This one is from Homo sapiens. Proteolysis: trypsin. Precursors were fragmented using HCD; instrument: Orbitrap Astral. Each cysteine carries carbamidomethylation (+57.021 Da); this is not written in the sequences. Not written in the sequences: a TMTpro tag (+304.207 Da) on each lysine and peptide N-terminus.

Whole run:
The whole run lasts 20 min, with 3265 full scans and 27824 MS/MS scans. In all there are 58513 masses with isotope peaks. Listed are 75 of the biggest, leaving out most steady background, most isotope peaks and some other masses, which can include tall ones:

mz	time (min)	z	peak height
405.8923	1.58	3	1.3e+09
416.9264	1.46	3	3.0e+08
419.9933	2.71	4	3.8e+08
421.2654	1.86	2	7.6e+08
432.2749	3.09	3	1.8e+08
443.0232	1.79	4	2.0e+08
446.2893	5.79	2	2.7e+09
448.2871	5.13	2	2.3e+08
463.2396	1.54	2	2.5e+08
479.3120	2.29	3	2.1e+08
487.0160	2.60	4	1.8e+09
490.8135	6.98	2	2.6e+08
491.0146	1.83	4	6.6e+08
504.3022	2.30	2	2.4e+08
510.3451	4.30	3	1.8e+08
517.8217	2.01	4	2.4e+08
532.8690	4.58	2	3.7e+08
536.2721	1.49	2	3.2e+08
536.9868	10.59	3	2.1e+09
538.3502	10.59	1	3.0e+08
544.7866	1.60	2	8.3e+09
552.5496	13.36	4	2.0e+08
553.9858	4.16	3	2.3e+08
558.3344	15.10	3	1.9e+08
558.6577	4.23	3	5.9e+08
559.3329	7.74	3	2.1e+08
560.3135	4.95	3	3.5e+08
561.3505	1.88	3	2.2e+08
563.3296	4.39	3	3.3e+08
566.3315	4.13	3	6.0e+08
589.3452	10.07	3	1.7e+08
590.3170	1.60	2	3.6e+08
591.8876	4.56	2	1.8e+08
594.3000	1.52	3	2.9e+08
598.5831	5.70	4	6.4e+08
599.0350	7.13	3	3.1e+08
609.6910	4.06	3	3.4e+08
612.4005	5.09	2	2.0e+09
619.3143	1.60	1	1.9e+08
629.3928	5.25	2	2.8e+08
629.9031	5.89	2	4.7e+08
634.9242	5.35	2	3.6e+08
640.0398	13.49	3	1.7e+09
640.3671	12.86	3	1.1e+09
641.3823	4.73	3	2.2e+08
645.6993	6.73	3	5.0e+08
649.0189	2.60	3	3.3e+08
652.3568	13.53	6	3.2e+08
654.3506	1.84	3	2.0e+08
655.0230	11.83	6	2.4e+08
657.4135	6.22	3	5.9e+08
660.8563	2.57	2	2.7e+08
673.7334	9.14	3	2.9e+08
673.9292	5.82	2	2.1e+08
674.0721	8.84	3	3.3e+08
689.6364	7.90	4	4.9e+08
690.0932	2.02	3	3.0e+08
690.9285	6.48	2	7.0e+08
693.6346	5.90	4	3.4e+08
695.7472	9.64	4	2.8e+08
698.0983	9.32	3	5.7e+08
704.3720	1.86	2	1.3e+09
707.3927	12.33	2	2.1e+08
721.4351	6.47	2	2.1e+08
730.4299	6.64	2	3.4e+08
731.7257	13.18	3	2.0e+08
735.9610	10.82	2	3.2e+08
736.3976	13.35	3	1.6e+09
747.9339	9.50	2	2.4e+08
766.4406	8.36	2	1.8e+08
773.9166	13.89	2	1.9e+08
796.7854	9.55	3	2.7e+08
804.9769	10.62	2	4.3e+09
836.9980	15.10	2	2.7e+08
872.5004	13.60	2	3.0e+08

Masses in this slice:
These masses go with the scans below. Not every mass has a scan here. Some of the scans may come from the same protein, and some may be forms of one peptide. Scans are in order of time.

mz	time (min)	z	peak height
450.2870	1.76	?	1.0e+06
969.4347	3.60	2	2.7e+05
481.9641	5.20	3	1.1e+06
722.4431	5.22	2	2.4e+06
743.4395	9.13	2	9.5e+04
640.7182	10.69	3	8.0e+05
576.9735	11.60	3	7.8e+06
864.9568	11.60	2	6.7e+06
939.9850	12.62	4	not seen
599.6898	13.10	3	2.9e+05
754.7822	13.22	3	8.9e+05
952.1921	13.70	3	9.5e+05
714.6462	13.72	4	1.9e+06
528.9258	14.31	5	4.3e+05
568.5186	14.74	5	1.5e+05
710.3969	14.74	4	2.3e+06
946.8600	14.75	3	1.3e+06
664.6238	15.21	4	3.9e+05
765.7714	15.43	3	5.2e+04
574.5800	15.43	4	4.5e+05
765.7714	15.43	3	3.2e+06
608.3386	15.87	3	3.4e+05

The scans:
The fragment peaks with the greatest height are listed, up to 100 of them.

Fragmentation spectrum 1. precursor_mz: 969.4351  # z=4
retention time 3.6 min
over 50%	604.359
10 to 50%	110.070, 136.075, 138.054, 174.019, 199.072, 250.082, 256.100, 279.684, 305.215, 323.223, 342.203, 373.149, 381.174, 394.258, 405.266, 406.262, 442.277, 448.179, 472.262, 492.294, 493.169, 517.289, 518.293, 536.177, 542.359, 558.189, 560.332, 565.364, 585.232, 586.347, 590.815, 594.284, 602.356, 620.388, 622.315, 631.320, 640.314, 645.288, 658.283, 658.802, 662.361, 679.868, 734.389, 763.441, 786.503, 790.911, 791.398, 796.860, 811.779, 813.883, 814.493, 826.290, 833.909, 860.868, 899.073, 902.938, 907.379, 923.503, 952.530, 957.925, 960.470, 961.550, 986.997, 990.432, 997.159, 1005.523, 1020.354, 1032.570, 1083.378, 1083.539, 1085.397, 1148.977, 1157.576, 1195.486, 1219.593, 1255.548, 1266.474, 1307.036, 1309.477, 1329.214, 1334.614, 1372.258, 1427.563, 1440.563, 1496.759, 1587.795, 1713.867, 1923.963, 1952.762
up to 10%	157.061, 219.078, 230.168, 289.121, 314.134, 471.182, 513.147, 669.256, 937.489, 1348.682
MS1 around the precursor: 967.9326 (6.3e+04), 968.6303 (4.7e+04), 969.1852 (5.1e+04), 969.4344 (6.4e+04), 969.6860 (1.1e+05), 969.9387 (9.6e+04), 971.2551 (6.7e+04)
Annotation:
110.070	imm(H)
305.215	intact tag
406.262	b1
565.364	y2
586.347	b3-18
604.359	b3
658.283	internal-PLM[Oxidation]AND
658.802	y9-18^2
763.441	y4-18
786.503	a5
796.860	y11^2
814.493	b5
961.550	b6
1032.570	b7
1219.593	y8
1307.036	y21^2
1334.614	y9
1348.682	b10
Match: TPTPLM[Oxidation]ANDSTETSEAGEEEEDHEGDSENK via the M+1 peak [0.90]

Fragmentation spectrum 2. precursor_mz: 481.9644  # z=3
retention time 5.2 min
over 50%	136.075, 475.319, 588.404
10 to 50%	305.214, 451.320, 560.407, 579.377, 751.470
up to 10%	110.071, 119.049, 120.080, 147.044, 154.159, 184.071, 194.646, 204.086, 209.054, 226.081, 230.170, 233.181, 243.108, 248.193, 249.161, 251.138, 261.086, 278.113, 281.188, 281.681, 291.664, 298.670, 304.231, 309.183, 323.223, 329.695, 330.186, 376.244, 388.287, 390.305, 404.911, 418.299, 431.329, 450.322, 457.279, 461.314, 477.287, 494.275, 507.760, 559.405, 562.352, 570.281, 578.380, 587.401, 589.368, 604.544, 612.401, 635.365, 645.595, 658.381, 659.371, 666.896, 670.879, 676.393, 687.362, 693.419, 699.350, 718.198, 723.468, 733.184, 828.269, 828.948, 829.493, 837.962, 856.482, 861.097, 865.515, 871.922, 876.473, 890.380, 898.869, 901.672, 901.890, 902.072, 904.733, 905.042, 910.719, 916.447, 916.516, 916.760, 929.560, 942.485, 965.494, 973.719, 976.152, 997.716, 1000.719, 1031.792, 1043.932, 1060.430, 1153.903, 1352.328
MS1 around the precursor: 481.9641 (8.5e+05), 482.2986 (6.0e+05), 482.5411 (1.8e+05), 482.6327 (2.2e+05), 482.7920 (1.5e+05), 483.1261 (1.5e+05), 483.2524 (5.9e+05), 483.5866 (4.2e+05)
Annotation:
136.075	imm(Y)
243.108	internal-NQ
278.113	internal-YN
281.681	y2-17^2
305.214	intact tag
390.305	a1
418.299	b1
451.320	y1
475.319	b2
560.407	a3
562.352	y2-17
579.377	y2
588.404	b3
676.393	y3-17
693.419	y3
723.468	a4
751.470	b4
856.482	y4
865.515	b5
Match: IGLYNQK [0.99]

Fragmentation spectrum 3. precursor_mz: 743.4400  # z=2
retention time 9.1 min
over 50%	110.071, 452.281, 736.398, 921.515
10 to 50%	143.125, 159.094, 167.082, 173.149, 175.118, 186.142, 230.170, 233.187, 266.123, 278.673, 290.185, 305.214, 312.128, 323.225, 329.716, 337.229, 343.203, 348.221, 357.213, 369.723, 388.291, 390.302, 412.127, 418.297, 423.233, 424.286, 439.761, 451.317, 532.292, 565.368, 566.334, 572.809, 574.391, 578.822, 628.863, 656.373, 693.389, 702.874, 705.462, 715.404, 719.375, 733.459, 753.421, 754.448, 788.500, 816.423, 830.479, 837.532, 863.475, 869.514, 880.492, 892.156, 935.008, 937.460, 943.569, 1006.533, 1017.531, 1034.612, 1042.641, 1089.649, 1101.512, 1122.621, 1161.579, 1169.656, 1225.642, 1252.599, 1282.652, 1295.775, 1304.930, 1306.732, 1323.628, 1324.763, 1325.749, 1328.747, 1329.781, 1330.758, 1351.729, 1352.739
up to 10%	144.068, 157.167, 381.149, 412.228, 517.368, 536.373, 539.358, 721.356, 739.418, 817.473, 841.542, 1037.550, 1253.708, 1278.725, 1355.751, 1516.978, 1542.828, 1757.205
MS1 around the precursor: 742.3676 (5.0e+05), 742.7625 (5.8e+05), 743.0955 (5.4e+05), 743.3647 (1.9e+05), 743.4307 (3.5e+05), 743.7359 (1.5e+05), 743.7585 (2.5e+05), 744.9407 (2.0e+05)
Annotation:
175.118	y1
305.214	intact tag
424.286	a1
452.281	b1
565.368	b2
656.373	y6
705.462	a4
733.459	b4
736.398	y7-17
753.421	y7
921.515	y9
1034.612	y10
Match: FIPAPPSSPLR [0.99]

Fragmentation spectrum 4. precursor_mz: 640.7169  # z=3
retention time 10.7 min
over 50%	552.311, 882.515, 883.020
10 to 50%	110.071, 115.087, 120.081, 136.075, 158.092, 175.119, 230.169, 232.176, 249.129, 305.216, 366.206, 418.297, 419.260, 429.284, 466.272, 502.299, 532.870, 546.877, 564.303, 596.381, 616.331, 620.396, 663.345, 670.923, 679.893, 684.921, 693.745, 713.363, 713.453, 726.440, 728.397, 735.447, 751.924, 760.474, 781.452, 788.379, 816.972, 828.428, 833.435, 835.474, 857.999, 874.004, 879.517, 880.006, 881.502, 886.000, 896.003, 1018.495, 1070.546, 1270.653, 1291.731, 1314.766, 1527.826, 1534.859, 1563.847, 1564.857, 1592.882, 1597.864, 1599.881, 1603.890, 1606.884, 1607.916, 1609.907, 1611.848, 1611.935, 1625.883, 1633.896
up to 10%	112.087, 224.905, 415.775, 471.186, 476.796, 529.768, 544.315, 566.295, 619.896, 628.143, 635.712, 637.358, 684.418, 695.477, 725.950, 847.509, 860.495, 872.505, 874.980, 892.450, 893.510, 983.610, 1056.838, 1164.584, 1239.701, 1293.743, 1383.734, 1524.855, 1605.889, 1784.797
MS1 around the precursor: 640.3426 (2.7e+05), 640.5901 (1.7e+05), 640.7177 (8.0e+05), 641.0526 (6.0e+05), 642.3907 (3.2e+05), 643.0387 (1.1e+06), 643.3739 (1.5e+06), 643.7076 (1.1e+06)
Annotation:
112.087	imm(R-17)
120.081	imm(F)
136.075	imm(Y)
158.092	y1-17
175.119	y1
418.297	b1
546.877	b4^2
552.311	y4
620.396	b5^2
663.345	y5-18
684.921	b6^2
726.440	b7-18^2
735.447	b7^2
751.924	y9^2
816.972	b8^2
828.428	y6
1070.546	y8
Match: IKLEFETYLR [0.99]

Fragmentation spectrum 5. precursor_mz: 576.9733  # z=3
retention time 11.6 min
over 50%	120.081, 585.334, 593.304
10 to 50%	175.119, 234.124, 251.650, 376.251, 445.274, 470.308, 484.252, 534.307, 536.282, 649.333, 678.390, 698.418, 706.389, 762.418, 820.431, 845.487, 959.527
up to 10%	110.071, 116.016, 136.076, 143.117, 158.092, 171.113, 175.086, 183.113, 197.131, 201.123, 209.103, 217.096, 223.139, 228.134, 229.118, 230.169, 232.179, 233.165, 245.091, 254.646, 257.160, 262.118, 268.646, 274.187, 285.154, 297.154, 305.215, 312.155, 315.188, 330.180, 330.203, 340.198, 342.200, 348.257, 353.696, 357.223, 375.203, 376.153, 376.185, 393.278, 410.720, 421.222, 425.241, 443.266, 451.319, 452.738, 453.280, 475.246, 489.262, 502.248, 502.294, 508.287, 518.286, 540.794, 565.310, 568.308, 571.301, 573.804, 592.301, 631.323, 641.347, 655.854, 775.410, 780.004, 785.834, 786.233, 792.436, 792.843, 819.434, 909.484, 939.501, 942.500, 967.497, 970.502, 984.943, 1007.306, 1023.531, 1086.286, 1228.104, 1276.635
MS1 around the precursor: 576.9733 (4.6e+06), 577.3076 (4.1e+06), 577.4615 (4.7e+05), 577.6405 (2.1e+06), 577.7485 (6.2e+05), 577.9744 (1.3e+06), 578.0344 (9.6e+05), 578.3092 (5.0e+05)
Annotation:
120.081	imm(F)
143.117	internal-GL-28
158.092	y1-17
171.113	internal-GL
175.119	y1
201.123	internal-ID-28
228.134	internal-LN
229.118	internal-ID
234.124	internal-NF-28
257.160	y2-17
262.118	internal-NF
274.187	y2
285.154	internal-GLN
305.215	intact tag
342.200	internal-IDL
348.257	a1
357.223	y3-64
375.203	internal-LNF
376.153	internal-DLM[Oxidation]
376.185	internal-FID
376.251	b1
421.222	y3
470.308	y4-64
508.287	a2
534.307	y4
536.282	b2
565.310	a3
571.301	precursor-17^3
585.334	y5-64
593.304	b3
631.323	y5-18
649.333	y5
678.390	a4
698.418	y6-64
706.389	b4
762.418	y6
792.436	a5
820.431	b5
845.487	y7-64
909.484	y7
939.501	a6
959.527	y8-64
967.497	b6
1023.531	y8
Match: ACGLNFIDLM[Oxidation]VR [0.99]

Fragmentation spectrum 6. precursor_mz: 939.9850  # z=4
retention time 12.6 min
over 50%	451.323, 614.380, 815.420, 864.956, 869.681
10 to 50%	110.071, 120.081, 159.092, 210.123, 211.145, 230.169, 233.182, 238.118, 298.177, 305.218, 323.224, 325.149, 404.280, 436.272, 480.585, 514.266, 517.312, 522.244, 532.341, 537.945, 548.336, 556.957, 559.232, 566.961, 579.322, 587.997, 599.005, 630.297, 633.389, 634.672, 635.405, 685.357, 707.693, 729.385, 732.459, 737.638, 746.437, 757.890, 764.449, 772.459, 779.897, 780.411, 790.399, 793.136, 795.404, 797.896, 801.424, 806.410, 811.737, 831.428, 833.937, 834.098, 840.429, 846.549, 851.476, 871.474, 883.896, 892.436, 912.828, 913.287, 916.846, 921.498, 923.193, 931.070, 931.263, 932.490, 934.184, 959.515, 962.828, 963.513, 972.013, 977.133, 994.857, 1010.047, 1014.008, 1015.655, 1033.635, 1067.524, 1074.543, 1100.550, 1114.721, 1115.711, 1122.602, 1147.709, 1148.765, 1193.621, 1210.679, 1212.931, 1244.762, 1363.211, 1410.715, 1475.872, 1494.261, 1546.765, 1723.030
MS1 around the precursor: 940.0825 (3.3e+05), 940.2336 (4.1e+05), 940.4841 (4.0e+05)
Annotation:
120.081	imm(F)
298.177	internal-PLS
451.323	y1
614.380	y2
729.385	b10^2
772.459	y4
779.897	b11^2
806.410	b12-18^2
815.420	b12^2
864.956	b13^2
921.498	b14^2
932.490	y5
963.513	b15-17^2
972.013	b15^2
Match: RPEFFTFGGNTAVLTPLSPSASENCSAYK [0.90]

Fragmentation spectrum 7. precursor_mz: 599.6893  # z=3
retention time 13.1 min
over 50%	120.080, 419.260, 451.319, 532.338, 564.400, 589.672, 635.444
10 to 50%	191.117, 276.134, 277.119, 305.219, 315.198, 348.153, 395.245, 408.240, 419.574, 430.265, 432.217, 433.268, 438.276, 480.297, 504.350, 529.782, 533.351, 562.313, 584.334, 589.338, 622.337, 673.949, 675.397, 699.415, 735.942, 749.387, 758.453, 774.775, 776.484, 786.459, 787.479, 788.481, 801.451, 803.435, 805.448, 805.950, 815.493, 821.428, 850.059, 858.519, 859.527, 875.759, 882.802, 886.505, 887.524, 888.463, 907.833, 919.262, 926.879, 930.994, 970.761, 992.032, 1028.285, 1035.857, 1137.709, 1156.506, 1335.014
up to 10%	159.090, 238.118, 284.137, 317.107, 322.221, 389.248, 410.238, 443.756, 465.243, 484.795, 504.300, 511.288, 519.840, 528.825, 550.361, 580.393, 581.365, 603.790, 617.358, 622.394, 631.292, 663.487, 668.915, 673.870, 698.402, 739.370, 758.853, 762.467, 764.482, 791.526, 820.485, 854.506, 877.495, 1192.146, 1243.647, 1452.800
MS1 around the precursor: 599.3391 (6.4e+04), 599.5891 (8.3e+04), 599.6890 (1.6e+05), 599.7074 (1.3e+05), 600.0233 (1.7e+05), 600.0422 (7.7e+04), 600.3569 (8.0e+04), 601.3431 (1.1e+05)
Annotation:
120.080	imm(F)
159.090	imm(W)
348.153	internal-AFE
419.260	b1
451.319	y1
504.350	a2
532.338	b2
564.400	y2
635.444	y3
764.482	y4
858.519	a5
886.505	b5
Match: NIPWAFEAIK [0.99]

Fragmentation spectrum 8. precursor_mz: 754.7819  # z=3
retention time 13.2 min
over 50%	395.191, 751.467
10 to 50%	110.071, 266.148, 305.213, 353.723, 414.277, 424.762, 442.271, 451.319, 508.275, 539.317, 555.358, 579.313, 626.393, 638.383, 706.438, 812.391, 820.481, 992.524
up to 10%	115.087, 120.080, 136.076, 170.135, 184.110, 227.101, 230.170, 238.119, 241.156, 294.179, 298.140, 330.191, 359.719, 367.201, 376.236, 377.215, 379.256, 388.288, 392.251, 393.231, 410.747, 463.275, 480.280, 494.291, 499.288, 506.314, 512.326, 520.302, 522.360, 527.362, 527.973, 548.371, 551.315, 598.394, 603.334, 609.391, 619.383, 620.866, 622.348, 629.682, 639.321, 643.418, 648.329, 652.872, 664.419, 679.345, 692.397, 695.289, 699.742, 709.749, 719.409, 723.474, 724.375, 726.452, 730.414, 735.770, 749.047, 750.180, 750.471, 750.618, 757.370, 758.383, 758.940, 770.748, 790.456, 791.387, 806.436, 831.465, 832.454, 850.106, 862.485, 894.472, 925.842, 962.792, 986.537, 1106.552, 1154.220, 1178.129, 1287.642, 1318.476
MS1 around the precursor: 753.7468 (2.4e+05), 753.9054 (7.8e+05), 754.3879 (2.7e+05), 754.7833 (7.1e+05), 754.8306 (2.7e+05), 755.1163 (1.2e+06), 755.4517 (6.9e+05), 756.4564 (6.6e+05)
Annotation:
120.080	imm(F)
266.148	internal-PPA
298.140	internal-PAE
305.213	intact tag
353.723	y4^2
392.251	b1
395.191	internal-PPAE
410.747	y5^2
451.319	y1
494.291	y7-17^2
508.275	internal-PPAEL
522.360	y2
539.317	b2
579.313	internal-PPAELA
609.391	y3
638.383	b3
706.438	y4
723.474	a4
751.467	b4
820.481	y5
Match: SFVIPPAELAINPSAK [0.99]

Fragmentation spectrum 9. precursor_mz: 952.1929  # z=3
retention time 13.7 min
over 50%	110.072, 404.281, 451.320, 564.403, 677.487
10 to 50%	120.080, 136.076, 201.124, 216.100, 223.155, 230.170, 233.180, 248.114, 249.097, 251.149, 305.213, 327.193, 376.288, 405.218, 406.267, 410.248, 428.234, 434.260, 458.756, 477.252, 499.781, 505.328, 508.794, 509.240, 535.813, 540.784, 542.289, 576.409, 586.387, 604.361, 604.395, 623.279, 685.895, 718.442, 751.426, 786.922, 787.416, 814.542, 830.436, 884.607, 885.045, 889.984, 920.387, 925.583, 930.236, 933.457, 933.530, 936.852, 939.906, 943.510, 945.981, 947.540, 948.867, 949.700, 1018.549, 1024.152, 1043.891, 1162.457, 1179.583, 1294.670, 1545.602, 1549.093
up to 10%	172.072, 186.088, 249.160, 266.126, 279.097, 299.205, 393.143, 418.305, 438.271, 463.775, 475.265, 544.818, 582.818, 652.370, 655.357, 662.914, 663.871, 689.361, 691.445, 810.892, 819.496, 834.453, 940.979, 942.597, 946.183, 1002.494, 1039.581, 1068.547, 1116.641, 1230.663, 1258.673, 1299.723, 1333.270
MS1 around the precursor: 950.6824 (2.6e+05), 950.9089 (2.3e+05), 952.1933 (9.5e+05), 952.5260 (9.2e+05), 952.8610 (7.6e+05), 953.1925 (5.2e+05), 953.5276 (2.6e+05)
Annotation:
110.072	imm(H)
136.076	imm(Y)
305.213	intact tag
376.288	a1
393.143	internal-NDY
404.281	b1
451.320	y1
505.328	b2
564.403	y2
576.409	a3
586.387	b3-18
604.395	b3
677.487	y3
718.442	b4
814.542	y4
819.496	b5
925.583	y5-17
933.530	b6
942.597	y5
946.183	precursor-18^3
1018.549	y14^2
1230.663	b9-64
1294.670	b9
Match: VTVNTNM[Oxidation]VDLNDYLQHILK [0.99]

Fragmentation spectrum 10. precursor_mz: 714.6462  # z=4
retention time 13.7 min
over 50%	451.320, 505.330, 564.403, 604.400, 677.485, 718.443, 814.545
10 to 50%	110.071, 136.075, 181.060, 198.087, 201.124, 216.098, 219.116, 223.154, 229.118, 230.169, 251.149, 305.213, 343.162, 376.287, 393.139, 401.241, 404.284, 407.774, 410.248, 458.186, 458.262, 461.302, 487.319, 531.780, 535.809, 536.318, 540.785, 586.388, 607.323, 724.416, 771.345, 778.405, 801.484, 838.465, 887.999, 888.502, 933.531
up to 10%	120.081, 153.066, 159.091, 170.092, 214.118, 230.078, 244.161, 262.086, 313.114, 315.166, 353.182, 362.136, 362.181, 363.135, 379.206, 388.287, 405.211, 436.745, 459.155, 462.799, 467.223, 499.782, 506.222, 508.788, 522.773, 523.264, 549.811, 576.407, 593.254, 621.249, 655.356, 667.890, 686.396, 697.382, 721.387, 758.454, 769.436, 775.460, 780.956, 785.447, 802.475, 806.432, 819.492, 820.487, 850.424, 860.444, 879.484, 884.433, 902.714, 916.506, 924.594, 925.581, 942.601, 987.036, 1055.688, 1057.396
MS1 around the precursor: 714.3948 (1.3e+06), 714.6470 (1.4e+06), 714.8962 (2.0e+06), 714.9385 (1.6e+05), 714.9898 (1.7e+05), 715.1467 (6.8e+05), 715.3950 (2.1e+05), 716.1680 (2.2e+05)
Annotation:
110.071	imm(H)
136.075	imm(Y)
198.087	internal-NT-18
201.124	internal-TV
214.118	internal-VN
216.098	internal-NT
223.154	internal-HI-28
229.118	internal-DL
230.078	internal-ND
251.149	internal-HI
262.086	internal-NM[Oxidation]
305.213	intact tag
315.166	internal-TVN
343.162	internal-DLN
362.136	internal-M[Oxidation]VD
363.135	internal-TNM[Oxidation]
376.287	a1
379.206	internal-LQH
393.139	internal-NDY
404.284	b1
405.211	internal-YLQ
407.774	y4^2
451.320	y1
458.186	internal-DLND
487.319	b2-18
505.330	b2
506.222	internal-LNDY
564.403	y2
576.407	a3
586.388	b3-18
604.400	b3
677.485	y3
718.443	b4
724.416	y9^2
780.956	y10^2
801.484	b5-18
802.475	b5-17
814.545	y4
819.492	b5
838.465	y11^2
879.484	y12-17^2
887.999	y12^2
888.502	y12^2+i
916.506	b6-17
925.581	y5-17
933.531	b6
942.601	y5
1055.688	y6
Match: VTVNTNM[Oxidation]VDLNDYLQHILK via the M+1 peak [0.99]

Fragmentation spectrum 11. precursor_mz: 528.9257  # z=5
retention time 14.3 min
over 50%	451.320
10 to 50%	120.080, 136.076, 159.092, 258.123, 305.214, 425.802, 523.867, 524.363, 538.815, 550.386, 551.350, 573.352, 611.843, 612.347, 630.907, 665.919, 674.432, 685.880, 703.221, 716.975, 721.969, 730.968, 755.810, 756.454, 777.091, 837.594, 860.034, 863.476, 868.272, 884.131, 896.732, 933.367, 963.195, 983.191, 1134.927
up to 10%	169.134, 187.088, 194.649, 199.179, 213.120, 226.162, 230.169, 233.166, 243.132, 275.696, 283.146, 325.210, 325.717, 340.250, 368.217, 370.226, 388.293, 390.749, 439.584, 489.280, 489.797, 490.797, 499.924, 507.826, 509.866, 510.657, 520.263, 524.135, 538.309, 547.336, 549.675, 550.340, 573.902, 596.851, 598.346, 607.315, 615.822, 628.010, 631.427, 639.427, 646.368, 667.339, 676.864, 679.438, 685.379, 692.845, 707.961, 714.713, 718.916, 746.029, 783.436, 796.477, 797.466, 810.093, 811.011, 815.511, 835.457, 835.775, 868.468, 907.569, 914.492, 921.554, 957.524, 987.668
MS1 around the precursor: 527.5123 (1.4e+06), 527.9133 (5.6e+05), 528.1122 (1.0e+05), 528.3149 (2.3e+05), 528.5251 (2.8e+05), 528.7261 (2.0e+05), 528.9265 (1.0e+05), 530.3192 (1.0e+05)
Annotation:
159.092	imm(W)
226.162	y1^2
275.696	y2^2
305.214	intact tag
425.802	b2^2
451.320	y1
523.867	b4^2
550.386	y2
630.907	b6^2
665.919	b7-17^2
674.432	b7^2
679.438	y3
721.969	b8-18^2
730.968	b8^2
815.511	b9-17^2
907.569	b11-17^2
921.554	y5
Match: IKPVVDSLWALEEVK via the M+2 peak [0.99]

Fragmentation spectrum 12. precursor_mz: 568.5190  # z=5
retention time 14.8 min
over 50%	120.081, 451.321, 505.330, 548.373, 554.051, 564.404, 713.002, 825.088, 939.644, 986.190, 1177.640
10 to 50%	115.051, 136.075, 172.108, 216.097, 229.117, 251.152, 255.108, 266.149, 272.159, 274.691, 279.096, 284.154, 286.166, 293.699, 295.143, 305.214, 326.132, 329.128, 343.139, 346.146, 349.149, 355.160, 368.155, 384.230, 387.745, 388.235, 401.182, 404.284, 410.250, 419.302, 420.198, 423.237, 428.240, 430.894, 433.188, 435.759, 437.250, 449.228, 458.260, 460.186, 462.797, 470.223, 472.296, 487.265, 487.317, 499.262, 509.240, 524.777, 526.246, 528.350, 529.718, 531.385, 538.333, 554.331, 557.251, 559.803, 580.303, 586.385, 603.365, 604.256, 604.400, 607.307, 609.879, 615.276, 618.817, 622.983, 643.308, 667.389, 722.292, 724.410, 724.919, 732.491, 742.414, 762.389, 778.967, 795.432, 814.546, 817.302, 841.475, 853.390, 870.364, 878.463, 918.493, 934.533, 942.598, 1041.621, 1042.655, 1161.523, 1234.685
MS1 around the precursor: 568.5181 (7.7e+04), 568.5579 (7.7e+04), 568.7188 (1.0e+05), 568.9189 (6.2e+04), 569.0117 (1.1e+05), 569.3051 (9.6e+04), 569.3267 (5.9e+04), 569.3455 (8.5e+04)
Relative to scan 9, the neutral mass is about 16.00 Da lighter. The peaks in common include that scan's b1, b2, b3, y1, y2, y4 and y5.
Annotation:
136.075	imm(Y)
305.214	intact tag
404.284	b1
451.321	y1
487.317	b2-18
505.330	b2
528.350	y6^2
564.404	y2
586.385	b3-18
604.400	b3
609.879	y7^2
667.389	y8^2
724.410	y9^2
814.546	y4
942.598	y5
Match: VTVNTNMVDLNDYLQHILK [0.99]

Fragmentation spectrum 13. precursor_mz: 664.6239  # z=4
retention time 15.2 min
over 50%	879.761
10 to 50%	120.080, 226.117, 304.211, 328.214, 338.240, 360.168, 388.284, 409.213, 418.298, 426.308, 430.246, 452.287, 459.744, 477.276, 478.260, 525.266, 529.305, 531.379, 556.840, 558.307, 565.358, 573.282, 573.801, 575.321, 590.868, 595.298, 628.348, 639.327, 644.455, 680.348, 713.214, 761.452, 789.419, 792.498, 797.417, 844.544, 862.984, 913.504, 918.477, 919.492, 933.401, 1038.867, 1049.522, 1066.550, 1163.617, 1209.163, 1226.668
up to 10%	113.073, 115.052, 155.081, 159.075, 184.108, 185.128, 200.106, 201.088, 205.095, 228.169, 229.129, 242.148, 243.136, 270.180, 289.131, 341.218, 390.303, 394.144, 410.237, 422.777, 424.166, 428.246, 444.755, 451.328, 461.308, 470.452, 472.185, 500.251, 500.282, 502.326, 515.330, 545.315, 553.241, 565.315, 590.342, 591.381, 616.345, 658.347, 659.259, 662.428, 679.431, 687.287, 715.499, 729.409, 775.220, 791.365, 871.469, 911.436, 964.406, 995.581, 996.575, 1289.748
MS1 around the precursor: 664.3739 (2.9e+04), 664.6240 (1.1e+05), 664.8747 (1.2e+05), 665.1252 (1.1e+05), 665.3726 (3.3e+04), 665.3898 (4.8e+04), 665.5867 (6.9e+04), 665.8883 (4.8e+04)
Annotation:
120.080	imm(F)
390.303	a1
418.298	b1
451.328	y1
565.358	y2
590.342	b3
792.498	y5
918.477	b6
996.575	y7
1049.522	b7
Match: LGDAQEMRAVVLAGFGGLNK via the M+1 peak [0.35]; or LGDAQEMRAVVLAGFGGLN[Deamidated]K [0.10]; or LGDAQ[Deamidated]EMRAVVLAGFGGLNK [0.05]; or something else [0.50]
Either deamidation, or the instrument picked a heavier isotope.

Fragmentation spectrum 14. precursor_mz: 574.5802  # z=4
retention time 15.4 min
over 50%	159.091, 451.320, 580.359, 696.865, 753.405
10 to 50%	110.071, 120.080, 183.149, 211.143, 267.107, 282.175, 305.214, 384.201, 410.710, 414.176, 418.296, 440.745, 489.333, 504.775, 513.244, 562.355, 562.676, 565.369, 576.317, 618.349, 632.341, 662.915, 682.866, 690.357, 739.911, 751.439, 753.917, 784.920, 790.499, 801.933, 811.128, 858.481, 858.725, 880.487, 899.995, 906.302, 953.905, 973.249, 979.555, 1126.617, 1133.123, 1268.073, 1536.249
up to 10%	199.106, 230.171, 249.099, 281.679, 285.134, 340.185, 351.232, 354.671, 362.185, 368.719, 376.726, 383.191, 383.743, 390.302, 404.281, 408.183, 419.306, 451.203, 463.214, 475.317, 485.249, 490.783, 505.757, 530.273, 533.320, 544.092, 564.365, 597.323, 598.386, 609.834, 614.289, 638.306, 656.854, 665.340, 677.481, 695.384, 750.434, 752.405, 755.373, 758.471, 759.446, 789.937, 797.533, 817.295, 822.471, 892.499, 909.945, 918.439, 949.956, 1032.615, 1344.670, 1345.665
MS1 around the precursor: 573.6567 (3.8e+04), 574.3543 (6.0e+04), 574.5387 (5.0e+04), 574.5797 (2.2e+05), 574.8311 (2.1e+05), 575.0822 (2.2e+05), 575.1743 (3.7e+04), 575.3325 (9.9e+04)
Annotation:
110.071	imm(H)
120.080	imm(F)
159.091	imm(W)
183.149	internal-LP-28
211.143	internal-LP
249.099	internal-HE-18
267.107	internal-HE
281.679	y2-18^2
282.175	y2-17^2
285.134	internal-FH
305.214	intact tag
340.185	internal-ELP
384.201	internal-VFH
390.302	a1
414.176	internal-FHE
418.296	b1
451.320	y1
513.244	internal-EVFH
562.355	y2-18
565.369	b2
580.359	y2
632.341	b7^2
696.865	b8^2
751.439	b3
753.405	b9^2
790.499	y4
801.933	b10^2
858.481	b11^2
880.487	b4
979.555	b5
1032.615	y6
1126.617	b6
Match: IFWEVFHELPLEK [0.99]

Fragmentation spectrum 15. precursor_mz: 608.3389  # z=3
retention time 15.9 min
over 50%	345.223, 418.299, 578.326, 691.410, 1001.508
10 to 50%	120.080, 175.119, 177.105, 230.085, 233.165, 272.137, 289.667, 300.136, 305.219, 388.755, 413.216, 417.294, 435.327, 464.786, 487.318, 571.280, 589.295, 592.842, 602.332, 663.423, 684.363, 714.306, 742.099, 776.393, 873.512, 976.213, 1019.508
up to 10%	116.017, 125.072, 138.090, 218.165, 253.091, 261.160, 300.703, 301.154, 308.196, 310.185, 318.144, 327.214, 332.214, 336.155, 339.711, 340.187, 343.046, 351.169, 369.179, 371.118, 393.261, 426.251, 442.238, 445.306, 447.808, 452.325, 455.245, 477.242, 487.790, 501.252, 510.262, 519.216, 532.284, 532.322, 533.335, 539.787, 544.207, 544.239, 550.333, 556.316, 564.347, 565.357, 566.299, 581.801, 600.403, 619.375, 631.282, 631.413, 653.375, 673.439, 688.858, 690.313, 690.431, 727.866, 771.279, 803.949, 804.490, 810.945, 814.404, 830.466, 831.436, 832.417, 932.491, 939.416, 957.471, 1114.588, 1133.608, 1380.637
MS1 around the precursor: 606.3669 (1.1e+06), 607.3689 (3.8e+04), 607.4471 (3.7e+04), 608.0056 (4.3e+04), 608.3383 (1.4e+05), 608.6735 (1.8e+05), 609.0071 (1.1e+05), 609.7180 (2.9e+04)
Annotation:
120.080	imm(F)
175.119	y1
233.165	internal-FL-28
261.160	internal-FL
318.144	internal-STF-18
327.214	y3-18
336.155	internal-STF
345.223	y3
418.299	b1
442.238	y4
501.252	y9-18^2
510.262	y9^2
550.333	a2
571.280	y5
578.326	b2
602.332	precursor-18^3
663.423	a3
684.363	y6
691.410	b3
804.490	b4
814.404	y7-17
831.436	y7
873.512	b5-18
932.491	y8
1001.508	y9-18
1019.508	y9
1114.588	y10-18
Match: LCLISTFLED[Dehydrated]GIR [0.70]; or LCLISTFLE[Dehydrated]DGIR [0.05]; or something else [0.25]
These differ only in where the modification sits.

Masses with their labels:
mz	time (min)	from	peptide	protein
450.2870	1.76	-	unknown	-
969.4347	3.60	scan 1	TPTPLM[Oxidation]ANDSTETSEAGEEEEDHEGDSENK via the M+1 peak	VAT1L
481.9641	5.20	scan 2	IGLYNQK	VAT1L
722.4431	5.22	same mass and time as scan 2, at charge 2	IGLYNQK	VAT1L
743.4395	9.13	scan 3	FIPAPPSSPLR	CNOT10
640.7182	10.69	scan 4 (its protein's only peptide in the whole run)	IKLEFETYLR	XPC (rests on one peptide)
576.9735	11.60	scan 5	ACGLNFIDLM[Oxidation]VR	VAT1L
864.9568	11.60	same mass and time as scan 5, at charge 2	ACGLNFIDLM[Oxidation]VR	VAT1L
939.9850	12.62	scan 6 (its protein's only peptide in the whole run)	RPEFFTFGGNTAVLTPLSPSASENCSAYK	TRAPPC8 (rests on one peptide)
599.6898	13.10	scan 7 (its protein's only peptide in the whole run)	NIPWAFEAIK	PARP4 (rests on one peptide)
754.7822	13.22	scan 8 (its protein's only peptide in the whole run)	SFVIPPAELAINPSAK	ASTN1 (rests on one peptide)
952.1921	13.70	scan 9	VTVNTNM[Oxidation]VDLNDYLQHILK	COPB1
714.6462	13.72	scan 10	VTVNTNM[Oxidation]VDLNDYLQHILK via the M+1 peak	COPB1
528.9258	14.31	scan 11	IKPVVDSLWALEEVK via the M+2 peak	VAT1L
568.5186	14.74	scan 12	VTVNTNMVDLNDYLQHILK	COPB1
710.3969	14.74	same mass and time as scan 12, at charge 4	VTVNTNMVDLNDYLQHILK	COPB1
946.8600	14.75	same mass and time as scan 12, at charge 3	VTVNTNMVDLNDYLQHILK	COPB1
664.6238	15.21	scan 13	LGDAQEMRAVVLAGFGGLNK via the M+1 peak (only a guess)	VAT1L, if the peptide is right
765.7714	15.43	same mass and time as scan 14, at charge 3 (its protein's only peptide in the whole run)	IFWEVFHELPLEK	HERC4 (rests on one peptide)
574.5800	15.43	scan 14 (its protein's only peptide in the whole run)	IFWEVFHELPLEK	HERC4 (rests on one peptide)
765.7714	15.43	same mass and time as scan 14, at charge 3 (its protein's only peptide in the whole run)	IFWEVFHELPLEK	HERC4 (rests on one peptide)
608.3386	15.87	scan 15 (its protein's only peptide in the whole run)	LCLISTFLED[Dehydrated]GIR (uncertain)	SURF4, if the peptide is right (rests on one peptide)

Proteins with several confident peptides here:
- Scans 1, 2, 5 and 11: 4 peptides of Synaptic vesicle membrane protein VAT-1 homolog-like (VAT1L, Q9HCJ6). These scans cover residues 77-88, 339-345, 347-361 and 383-412 of its 419 residues. Scan 13 may belong here too.